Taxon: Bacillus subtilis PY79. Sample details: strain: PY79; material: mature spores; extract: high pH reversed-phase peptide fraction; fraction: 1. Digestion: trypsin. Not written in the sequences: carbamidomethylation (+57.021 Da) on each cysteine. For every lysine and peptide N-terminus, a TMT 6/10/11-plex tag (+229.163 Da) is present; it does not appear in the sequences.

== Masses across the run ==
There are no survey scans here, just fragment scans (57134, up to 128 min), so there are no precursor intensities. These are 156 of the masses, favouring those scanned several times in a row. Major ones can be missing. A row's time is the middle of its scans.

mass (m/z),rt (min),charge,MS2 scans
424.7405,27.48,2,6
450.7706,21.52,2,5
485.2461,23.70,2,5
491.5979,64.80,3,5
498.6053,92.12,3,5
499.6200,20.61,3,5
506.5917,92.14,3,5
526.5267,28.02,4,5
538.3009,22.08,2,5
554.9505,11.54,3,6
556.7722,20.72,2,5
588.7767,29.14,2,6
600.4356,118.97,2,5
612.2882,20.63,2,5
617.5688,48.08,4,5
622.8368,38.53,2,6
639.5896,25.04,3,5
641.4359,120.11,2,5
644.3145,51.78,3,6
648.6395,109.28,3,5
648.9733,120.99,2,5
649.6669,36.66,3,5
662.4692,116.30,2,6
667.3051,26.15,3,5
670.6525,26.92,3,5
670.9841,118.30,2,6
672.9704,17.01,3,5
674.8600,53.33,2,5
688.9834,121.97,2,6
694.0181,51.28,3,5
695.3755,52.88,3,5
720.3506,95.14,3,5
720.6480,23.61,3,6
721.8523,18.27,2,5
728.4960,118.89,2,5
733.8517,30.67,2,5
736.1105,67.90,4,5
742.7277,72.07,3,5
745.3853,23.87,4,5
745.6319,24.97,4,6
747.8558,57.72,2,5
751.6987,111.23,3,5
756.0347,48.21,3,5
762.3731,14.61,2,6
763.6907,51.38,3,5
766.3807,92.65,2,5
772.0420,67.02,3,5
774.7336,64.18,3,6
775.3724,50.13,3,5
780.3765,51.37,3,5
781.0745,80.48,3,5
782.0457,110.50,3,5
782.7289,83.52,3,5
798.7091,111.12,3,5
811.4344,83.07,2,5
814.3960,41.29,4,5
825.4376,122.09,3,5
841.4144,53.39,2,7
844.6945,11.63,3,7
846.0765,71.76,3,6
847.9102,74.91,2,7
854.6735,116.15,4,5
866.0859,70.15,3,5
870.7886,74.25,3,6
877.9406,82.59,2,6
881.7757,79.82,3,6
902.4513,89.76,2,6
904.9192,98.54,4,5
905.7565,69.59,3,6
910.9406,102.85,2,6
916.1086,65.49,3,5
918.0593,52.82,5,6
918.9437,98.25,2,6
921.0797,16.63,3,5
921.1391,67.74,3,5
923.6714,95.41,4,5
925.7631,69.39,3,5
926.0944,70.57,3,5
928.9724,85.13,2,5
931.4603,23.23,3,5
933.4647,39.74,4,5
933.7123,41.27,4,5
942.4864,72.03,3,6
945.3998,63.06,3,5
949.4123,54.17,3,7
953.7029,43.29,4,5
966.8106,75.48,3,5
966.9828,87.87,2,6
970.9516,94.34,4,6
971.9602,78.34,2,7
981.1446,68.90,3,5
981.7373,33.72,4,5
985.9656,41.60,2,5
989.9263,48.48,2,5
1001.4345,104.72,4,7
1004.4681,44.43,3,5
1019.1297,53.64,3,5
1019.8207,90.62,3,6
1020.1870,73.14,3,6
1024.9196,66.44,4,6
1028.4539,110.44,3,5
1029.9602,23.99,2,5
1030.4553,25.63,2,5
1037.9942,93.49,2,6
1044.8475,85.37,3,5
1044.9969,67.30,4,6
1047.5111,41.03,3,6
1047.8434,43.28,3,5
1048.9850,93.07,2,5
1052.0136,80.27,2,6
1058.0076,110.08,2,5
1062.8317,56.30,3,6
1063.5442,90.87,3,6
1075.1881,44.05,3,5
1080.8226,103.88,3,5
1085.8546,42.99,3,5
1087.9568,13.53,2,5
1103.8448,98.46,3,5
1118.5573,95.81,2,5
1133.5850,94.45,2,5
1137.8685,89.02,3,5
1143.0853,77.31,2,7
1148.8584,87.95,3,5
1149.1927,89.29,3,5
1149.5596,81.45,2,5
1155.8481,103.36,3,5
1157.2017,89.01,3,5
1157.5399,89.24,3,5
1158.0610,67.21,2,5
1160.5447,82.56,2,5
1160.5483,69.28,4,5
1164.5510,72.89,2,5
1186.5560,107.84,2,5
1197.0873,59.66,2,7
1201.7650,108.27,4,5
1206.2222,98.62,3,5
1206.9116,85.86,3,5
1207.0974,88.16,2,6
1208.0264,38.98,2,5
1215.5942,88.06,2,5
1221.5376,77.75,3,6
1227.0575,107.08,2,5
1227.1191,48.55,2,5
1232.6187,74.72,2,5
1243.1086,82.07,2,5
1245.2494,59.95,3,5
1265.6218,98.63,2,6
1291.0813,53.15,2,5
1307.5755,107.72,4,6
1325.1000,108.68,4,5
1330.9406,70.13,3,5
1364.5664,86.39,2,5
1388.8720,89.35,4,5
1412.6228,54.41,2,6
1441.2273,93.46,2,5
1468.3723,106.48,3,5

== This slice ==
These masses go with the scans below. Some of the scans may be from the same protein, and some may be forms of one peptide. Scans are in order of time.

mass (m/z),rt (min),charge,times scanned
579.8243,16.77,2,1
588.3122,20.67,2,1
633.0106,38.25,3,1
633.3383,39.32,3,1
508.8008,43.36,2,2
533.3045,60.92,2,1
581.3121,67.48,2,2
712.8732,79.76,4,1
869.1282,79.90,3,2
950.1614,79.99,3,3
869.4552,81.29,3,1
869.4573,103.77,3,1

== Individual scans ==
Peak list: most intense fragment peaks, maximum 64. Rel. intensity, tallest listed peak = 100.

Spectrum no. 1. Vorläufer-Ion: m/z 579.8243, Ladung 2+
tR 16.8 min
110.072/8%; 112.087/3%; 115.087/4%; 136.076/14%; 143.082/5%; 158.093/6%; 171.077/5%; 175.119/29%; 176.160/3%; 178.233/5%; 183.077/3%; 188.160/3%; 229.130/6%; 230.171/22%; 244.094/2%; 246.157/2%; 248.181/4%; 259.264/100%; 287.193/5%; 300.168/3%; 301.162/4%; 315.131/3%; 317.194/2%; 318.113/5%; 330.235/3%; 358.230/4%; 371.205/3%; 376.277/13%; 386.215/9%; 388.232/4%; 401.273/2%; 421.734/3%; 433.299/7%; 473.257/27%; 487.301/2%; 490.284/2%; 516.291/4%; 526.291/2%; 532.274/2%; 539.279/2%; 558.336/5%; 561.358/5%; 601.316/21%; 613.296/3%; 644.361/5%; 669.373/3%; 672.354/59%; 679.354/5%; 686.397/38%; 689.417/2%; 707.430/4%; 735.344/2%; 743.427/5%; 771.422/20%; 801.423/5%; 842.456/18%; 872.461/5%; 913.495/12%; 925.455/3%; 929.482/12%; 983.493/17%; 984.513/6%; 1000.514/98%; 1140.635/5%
Matched peaks: y_1 +R (175.119), y_2 +A (246.157), y_3 +A (317.194), y_4 +A (388.232), y_5 +V (487.301), y_6 +A (558.336), y_7 +Q (686.397), y_8 +N(deam) (801.423), y_9 +A (872.461), b_1 +G (287.193), b_2 +A (358.230), b_3 +N(deam) (473.257), b_4 +Q (601.316), b_5 +A (672.354), b_6 +V (771.422), b_7 +A (842.456), b_8 +A (913.495), y_1-NH3 (158.093), y_2-NH3 (229.130), y_3-NH3 (300.168), y_4-NH3 (371.205), y_7-NH3 (669.373), a_2 (330.235), a_5 (644.361), a_6 (743.427), internal-AA-CO (115.087), internal-AA (143.082), internal-N(deam)Q (244.094), internal-AN(deam)Q (315.131), imm(R-NH3) (112.087), tag ion (230.171)
Best candidate: GAN(deam)QAVAAAR
Posterior probability: 99%
Next best: none close

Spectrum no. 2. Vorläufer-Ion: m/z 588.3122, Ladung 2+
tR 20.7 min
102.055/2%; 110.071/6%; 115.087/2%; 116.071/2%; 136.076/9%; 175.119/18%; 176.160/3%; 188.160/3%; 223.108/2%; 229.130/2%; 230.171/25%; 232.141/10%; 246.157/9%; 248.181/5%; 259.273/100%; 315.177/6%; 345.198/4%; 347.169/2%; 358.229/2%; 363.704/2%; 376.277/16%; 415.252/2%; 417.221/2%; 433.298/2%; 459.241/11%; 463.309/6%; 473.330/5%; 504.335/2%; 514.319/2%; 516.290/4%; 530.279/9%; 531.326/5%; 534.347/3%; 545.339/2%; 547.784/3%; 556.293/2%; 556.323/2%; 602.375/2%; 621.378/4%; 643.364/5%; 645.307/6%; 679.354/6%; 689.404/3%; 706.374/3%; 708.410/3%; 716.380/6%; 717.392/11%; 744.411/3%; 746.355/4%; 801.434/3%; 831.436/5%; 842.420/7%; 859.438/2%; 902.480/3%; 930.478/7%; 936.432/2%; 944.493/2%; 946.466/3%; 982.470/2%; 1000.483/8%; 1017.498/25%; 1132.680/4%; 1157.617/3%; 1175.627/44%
Matched peaks: y_1 +R (175.119), y_2 +A (246.157), y_5 +TLA (531.326), y_7 +AD (717.392), y_8 +N (831.436), b_1 +D (345.198), b_2 +N (459.241), b_3 +A (530.279), b_4 +D (645.307), b_5 +T (746.355), b_6 +L (859.438), b_7 +A (930.478), y_2-NH3 (229.130), b_6-NH3 (842.420), a_7 (902.480), parent (1175.627), tag ion (230.171)
Best candidate: DNADTLAAR
Posterior probability: 90%
Next best: none close

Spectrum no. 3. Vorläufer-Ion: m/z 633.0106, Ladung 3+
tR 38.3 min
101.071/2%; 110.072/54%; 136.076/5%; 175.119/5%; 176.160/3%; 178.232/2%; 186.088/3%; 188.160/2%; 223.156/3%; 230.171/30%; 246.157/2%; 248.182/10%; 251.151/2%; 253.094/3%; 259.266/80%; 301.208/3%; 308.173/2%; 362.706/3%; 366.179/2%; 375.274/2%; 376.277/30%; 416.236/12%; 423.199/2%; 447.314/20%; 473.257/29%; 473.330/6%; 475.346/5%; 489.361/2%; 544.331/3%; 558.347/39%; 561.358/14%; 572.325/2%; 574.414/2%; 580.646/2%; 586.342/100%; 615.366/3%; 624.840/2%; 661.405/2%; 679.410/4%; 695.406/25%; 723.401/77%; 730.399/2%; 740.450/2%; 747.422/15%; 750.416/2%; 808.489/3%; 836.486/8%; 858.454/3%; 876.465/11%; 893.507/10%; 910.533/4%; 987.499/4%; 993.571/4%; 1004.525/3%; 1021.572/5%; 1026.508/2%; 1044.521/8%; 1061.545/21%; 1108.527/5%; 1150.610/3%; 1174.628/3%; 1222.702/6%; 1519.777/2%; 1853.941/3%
Matched peaks: y_1 +K (376.277), y_2 +A (447.314), y_3 +N (561.358), y_5 +DA (747.422), y_6 +E (876.465), y_7 +Q (1004.525), y_8 +G (1061.545), y_9 +I (1174.628), b_1 +A (301.208), b_2 +D (416.236), b_3 +G (473.257), b_4 +I (586.342), b_5 +H (723.401), b_6 +I (836.486), b_7 +G (893.507), b_8 +Q (1021.572), b_9 +E (1150.610), y_3-NH3 (544.331), y_4-NH3 (615.366), y_5-NH3 (730.399), y_6-H2O (858.454), y_7-NH3 (987.499), y_8-NH3 (1044.521), a_4 (558.347), a_5 (695.406), a_6 (808.489), a_8 (993.571), internal-GQ (186.088), internal-IH-CO (223.156), internal-IH (251.151), internal-GIH (308.173), internal-DGIH (423.199), imm(Q) (101.071), imm(H) (110.072), tag ion (230.171)
Best candidate: ADGIHIGQEDANAK
Posterior probability: 99%
Next best: none close

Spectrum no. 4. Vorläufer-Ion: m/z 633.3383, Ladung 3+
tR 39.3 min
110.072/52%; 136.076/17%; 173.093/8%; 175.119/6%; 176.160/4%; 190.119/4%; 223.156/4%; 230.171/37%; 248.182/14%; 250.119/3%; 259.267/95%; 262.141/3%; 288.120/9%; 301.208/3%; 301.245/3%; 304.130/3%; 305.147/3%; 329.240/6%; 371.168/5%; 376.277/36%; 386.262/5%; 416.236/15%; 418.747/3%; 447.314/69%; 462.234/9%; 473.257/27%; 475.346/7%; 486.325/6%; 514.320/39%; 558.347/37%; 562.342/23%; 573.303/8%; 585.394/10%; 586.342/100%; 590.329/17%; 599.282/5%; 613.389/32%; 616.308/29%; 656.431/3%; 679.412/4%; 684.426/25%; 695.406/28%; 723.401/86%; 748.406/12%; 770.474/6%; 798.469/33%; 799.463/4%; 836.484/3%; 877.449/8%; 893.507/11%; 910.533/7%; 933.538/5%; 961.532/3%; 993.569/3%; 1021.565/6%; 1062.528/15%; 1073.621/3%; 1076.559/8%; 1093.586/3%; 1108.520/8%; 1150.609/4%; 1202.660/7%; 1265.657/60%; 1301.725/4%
Against scan 3, this peptide measures about 0.98 Da heavier. Recurring here: scan 3's b_4, b_5, b_6, b_7, b_8, b_9, y_1 and y_2. Shifted by that mass: that scan's y_3 to 562.342, y_5 to 748.406, y_6 to 877.449, y_8 to 1062.528.
Matched peaks: y_1 +K (376.277), y_2 +A (447.314), y_3 +N(deam) (562.342), y_5 +DA (748.406), y_6 +E (877.449), y_8 +GQ (1062.528), b_1 +A (301.208), b_2 +D (416.236), b_3 +G (473.257), b_4 +I (586.342), b_5 +H (723.401), b_6 +I (836.484), b_6++ (418.747), b_7 +G (893.507), b_8 +Q (1021.565), b_9 +E (1150.609), a_4 (558.347), a_5 (695.406), a_8 (993.569), imm(H) (110.072), tag ion (230.171)
Best candidate: ADGIHIGQEDAN(deam)AK
Posterior probability: 99%
Next best: none close

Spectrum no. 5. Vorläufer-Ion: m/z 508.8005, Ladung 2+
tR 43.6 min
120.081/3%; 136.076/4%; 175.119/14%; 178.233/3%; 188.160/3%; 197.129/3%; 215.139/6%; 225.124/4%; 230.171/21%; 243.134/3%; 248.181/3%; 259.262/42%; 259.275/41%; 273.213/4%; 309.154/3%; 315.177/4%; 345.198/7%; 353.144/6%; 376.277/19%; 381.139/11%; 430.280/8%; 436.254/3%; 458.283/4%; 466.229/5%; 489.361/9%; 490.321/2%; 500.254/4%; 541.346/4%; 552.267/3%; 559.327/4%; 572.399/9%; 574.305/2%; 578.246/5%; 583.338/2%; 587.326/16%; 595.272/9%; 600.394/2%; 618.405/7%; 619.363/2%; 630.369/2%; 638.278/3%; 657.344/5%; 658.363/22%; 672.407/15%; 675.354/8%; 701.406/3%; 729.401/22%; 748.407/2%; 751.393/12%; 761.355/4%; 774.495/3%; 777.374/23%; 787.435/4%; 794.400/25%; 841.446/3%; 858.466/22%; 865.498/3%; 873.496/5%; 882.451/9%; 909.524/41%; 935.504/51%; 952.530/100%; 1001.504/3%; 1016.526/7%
Matched peaks: y_1 +R (175.119), y_4 +AAL (430.280), y_5 +E (559.327), y_6 +I (672.407), b_1 +D (345.198), b_2 +I (458.283), b_3 +E (587.326), b_4 +A (658.363), b_5 +A (729.401), a_4 (630.369), a_5 (701.406), tag ion (230.171)
Best candidate: DIEAALR
Posterior probability: 99%
Next best: none close

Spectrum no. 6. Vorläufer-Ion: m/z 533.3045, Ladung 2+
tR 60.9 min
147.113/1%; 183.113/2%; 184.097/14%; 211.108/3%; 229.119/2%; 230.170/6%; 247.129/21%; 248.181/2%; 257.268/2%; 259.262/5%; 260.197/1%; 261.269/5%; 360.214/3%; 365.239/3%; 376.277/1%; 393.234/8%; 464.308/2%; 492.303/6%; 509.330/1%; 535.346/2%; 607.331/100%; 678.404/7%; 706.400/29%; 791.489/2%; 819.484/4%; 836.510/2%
Matched peaks: no assignments
Best candidate: no reliable match

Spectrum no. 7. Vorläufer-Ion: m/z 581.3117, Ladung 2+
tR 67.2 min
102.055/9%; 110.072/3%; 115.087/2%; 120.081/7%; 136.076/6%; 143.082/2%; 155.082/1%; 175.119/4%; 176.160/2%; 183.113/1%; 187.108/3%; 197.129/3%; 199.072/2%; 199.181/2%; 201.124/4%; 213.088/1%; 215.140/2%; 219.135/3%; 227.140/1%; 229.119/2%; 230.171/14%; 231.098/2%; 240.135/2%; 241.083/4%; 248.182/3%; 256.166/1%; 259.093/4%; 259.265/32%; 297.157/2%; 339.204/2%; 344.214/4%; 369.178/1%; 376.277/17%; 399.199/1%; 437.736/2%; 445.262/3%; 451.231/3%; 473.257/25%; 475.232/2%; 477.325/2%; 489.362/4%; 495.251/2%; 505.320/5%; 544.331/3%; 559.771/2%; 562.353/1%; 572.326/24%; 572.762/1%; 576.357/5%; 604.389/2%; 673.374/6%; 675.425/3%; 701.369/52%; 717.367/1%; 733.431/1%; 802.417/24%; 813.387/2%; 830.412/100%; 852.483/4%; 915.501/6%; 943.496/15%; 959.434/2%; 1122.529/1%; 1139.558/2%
Matched peaks: y_2 +LS (219.135), b_1 +N (344.214), b_2 +E (473.257), b_3 +V (572.326), b_4 +E (701.369), b_5 +E (830.412), b_6 +L (943.496), y_2-H2O (201.124), b_5-NH3 (813.387), a_2 (445.262), a_3 (544.331), a_4 (673.374), a_5 (802.417), a_6 (915.501), internal-EV (229.119), internal-EE-CO (231.098), internal-EE-H2O (241.083), internal-EE (259.093), imm(E) (102.055), tag ion (230.171)
Best candidate: NEVEELLS
Posterior probability: 98%
Next best: none close

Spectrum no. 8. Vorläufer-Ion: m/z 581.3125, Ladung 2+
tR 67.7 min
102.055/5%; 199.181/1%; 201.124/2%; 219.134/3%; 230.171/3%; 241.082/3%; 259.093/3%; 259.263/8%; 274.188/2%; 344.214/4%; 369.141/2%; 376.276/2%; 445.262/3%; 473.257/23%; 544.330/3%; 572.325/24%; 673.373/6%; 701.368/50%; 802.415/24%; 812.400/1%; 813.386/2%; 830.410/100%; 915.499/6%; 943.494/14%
The same precursor as scan 7. Shared peaks include that scan's b_1, b_2, b_3, b_4, b_5, b_6 and y_2.
Matched peaks: y_2 +LS (219.134), b_1 +N (344.214), b_2 +E (473.257), b_3 +V (572.325), b_4 +E (701.368), b_5 +E (830.410), b_6 +L (943.494), y_2-H2O (201.124), b_5-H2O (812.400), b_5-NH3 (813.386), a_2 (445.262), a_3 (544.330), a_4 (673.373), a_5 (802.415), a_6 (915.499), internal-EE-H2O (241.082), internal-EE (259.093), imm(E) (102.055), tag ion (230.171)
Best candidate: NEVEELLS
Posterior probability: 99%
Next best: none close

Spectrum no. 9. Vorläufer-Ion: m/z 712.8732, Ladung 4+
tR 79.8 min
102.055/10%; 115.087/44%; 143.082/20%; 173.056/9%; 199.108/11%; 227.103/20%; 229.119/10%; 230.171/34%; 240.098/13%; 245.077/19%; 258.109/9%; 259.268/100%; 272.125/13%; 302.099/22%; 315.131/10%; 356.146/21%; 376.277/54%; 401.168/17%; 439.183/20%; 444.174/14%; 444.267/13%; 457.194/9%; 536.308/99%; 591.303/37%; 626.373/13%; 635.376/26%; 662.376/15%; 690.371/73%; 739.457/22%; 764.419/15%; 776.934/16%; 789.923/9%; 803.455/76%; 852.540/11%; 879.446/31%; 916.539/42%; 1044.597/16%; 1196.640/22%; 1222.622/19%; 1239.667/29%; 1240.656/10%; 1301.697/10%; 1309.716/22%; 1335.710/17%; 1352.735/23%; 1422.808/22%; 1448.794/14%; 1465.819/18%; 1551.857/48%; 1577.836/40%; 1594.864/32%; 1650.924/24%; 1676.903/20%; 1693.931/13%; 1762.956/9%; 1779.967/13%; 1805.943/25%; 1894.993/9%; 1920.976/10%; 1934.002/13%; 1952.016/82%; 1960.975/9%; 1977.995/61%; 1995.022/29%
Matched peaks: y_1 +K (376.277), y_2 +C (536.308), y_3 +V (635.376), y_4 +E (764.419), y_5 +D (879.446), b_2 +VD (444.267), b_3 +M(ox) (591.303), b_4 +V (690.371), b_5 +L (803.455), b_6 +I (916.539), b_7 +Q (1044.597), b_9 +QE (1301.697), b_4-CH4SO (626.373), b_5-CH4SO (739.457), b_6-CH4SO (852.540), b_15-H2O (1952.016), a_4 (662.376), internal-PEE (356.146), internal-PEET (457.194), imm(E) (102.055), tag ion (230.171)
Best candidate: VDM(ox)VLIQQEIPEETVDEVCK
Posterior probability: 99%
Next best: none close

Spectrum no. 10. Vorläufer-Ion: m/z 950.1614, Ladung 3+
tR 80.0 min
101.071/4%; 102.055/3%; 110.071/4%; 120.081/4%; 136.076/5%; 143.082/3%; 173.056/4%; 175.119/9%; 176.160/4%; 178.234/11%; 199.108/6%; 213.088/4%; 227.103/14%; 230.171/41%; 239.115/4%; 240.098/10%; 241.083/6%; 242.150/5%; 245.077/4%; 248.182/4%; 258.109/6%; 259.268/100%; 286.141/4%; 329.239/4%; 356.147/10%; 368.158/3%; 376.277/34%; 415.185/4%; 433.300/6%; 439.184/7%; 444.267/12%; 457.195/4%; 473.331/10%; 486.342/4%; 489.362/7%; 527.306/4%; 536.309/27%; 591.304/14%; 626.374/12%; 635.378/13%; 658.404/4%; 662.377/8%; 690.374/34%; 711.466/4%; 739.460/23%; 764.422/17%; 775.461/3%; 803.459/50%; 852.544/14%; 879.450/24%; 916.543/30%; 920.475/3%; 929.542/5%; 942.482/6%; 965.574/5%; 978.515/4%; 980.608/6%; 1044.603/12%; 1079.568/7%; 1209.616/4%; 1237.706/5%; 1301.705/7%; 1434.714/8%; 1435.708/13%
Same neutral mass as scan 9, in a different charge state and at about the same time. Recurring here: that scan's b_6, b_7, b_9, y_1, y_2, y_3, y_4 and y_5.
Matched peaks: y_1 +K (376.277), y_2 +C (536.309), y_3 +V (635.378), y_4 +E (764.422), y_5 +D (879.450), y_6 +V (978.515), y_7 +T (1079.568), y_10 +PEE (1434.714), b_1 +V (329.239), b_2 +D (444.267), b_3 +M(ox) (591.304), b_4 +V (690.374), b_5 +L (803.459), b_6 +I (916.543), b_7 +Q (1044.603), b_9 +QE (1301.705), b_3-CH4SO (527.306), b_4-CH4SO (626.374), b_5-CH4SO (739.460), b_6-CH4SO (852.544), b_7-CH4SO (980.608), b_9-CH4SO (1237.706), a_4 (662.377), a_5 (775.461), internal-PE-CO (199.108), internal-PE (227.103), internal-QE-H2O (240.098), internal-IQ (242.150), internal-DE (245.077), internal-QE (258.109), internal-PEE (356.147), internal-PEET (457.195), imm(Q) (101.071), imm(E) (102.055), tag ion (230.171), y_10 isotope (1435.708)
Best candidate: VDM(ox)VLIQQEIPEETVDEVCK
Posterior probability: 99%
Next best: none close

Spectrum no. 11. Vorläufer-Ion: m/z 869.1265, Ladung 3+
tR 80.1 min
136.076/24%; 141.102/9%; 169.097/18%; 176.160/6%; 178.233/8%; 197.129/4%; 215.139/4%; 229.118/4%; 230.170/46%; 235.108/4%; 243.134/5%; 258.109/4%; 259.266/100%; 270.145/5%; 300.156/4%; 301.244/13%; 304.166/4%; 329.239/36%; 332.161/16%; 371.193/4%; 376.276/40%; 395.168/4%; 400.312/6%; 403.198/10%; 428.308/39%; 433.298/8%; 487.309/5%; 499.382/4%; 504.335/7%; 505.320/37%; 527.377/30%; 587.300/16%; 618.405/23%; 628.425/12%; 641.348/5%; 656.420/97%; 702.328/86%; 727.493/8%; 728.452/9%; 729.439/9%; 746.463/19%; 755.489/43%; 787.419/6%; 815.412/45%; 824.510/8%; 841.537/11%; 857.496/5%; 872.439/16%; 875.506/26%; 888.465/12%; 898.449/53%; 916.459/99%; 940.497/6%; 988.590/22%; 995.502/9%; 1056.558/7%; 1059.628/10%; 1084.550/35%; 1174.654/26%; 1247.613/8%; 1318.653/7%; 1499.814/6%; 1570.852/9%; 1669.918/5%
Matched peaks: y_1 +K (376.276), y_2 +E (505.320), y_3 +I (618.405), y_4 +Q (746.463), y_5 +E (875.506), y_6 +L (988.590), y_7 +A (1059.628), y_8 +N(deam) (1174.654), b_4 (587.300), b_5 +D (702.328), b_6 +I (815.412), b_7 +T (916.459), b_9 +PA (1084.550), b_10 +Y (1247.613), b_11 +A (1318.653), y_2-H2O (487.309), y_4-H2O (728.452), y_4-NH3 (729.439), y_5-H2O (857.496), b_7-H2O (898.449), b_8-H2O (995.502), a_6 (787.419), a_7 (888.465), a_9 (1056.558), internal-PA-CO (141.102), internal-PA (169.097), internal-IT-H2O (197.129), internal-IT (215.139), internal-DI (229.118), internal-AY (235.108), internal-LE (243.134), internal-EQ (258.109), internal-TPA (270.145), internal-ALN(deam) (300.156), internal-PAY (332.161), internal-LEQ (371.193), internal-PAYA (403.198), imm(Y) (136.076), tag ion (230.170)
Best candidate: GANDDITPAYALN(deam)ALEQIEK
Posterior probability: 99%
Next best: none close

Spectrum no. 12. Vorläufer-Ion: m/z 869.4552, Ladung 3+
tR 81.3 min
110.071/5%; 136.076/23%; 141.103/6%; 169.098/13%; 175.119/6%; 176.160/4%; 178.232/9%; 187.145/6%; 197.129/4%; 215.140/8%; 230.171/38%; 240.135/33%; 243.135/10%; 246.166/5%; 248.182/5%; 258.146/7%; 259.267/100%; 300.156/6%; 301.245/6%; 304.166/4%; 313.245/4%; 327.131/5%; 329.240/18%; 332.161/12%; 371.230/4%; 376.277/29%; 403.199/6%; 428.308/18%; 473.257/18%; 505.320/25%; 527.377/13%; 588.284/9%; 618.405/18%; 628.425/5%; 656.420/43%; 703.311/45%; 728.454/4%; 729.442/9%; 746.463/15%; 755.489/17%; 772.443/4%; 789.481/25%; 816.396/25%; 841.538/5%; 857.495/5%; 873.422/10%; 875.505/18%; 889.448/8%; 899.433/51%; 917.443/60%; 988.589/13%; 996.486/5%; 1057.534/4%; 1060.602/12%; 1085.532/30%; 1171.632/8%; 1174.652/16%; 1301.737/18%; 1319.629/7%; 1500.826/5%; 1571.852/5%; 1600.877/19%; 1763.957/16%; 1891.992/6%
Relative to scan 11, this peptide measures about 0.99 Da heavier. Recurring here: scan 11's y_1, y_2, y_3, y_4, y_5, y_6 and y_8. Moved by the same mass: that scan's b_4 to 588.284, b_5 to 703.311, b_6 to 816.396, b_7 to 917.443, b_9 to 1085.532.
Matched peaks: y_1 +K (376.277), y_2 +E (505.320), y_3 +I (618.405), y_4 +Q (746.463), y_5 +E (875.505), y_6 +L (988.589), y_8 +N(deam)A (1174.652), b_3 +GAN(deam) (473.257), b_4 +D (588.284), b_5 +D (703.311), b_6 +I (816.396), b_7 +T (917.443), b_9 +PA (1085.532), b_11 +YA (1319.629), y_4-H2O (728.454), y_4-NH3 (729.442), y_5-H2O (857.495), b_7-H2O (899.433), b_8-H2O (996.486), a_7 (889.448), a_9 (1057.534), internal-PA-CO (141.103), internal-PA (169.098), internal-IT-CO (187.145), internal-IT-H2O (197.129), internal-IT (215.140), internal-LE (243.135), internal-ALN(deam) (300.156), internal-PAY (332.161), internal-PAYA (403.199), imm(Y) (136.076), tag ion (230.171)
Best candidate: GAN(deam)DDITPAYALN(deam)ALEQIEK
Posterior probability: 95%
Next best: none close

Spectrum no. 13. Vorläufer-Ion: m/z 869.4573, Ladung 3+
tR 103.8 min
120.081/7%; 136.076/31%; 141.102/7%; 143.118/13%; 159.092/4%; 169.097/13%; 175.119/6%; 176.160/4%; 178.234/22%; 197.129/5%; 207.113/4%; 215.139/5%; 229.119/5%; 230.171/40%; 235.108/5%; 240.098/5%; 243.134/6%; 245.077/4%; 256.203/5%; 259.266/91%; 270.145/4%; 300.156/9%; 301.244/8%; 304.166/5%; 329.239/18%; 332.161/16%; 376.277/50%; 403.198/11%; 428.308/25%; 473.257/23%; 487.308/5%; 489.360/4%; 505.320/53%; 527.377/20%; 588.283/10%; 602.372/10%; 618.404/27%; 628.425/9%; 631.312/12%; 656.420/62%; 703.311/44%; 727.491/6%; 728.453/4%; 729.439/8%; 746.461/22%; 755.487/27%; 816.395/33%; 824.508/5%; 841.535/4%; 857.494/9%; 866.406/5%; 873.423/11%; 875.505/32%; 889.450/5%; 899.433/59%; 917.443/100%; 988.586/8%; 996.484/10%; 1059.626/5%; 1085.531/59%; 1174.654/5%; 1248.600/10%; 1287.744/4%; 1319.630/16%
The same precursor as scan 12, but 22 min later. Shared peaks include scan 12's b_11, y_1, y_2, y_3, y_4, y_5, y_6 and y_8.
Matched peaks: y_1 +K (376.277), y_2 +E (505.320), y_3 +I (618.404), y_4 +Q (746.461), y_5 +E (875.505), y_6 +L (988.586), y_7 +A (1059.626), y_8 +N(deam) (1174.654), y_9 +L (1287.744), b_3 +GAN(deam) (473.257), b_4 +D (588.283), b_5 +D (703.311), b_6 +I (816.395), b_7 +T (917.443), b_9 +PA (1085.531), b_10 +Y (1248.600), b_11 +A (1319.630), y_2-H2O (487.308), y_4-H2O (728.453), y_4-NH3 (729.439), y_5-H2O (857.494), b_7-H2O (899.433), b_8-H2O (996.484), a_7 (889.450), internal-PA-CO (141.102), internal-PA (169.097), internal-IT-H2O (197.129), internal-AY-CO (207.113), internal-IT (215.139), internal-DI (229.119), internal-AY (235.108), internal-LE (243.134), internal-TPA (270.145), internal-ALN(deam) (300.156), internal-PAY (332.161), internal-PAYA (403.198), internal-PAYALN(deam) (631.312), imm(Y) (136.076), tag ion (230.171)
Best candidate: GAN(deam)DDITPAYALN(deam)ALEQIEK
Posterior probability: 95%
Next best: none close

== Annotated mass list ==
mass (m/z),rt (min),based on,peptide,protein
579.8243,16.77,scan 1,GAN(deam)QAVAAAR,rbsK
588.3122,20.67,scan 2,DNADTLAAR,cwlC
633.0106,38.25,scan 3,ADGIHIGQEDANAK,thiE
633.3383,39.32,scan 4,ADGIHIGQEDAN(deam)AK,thiE
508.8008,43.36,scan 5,DIEAALR,rbsK
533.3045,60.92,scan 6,unassigned,-
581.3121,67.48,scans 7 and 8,NEVEELLS,rbsK
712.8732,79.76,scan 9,VDM(ox)VLIQQEIPEETVDEVCK,rbsK
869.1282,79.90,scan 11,GANDDITPAYALN(deam)ALEQIEK,rbsK
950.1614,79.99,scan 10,VDM(ox)VLIQQEIPEETVDEVCK,rbsK
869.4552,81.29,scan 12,GAN(deam)DDITPAYALN(deam)ALEQIEK,rbsK
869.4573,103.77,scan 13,GAN(deam)DDITPAYALN(deam)ALEQIEK,rbsK

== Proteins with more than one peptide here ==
- Scans 1, 5, 7, 8, 9, 10, 11, 12 and 13: 5 peptides of Ribokinase (rbsK, P36945). These scans cover residues 41-50, 111-150, 257-263 and 286-293 of its 293 residues.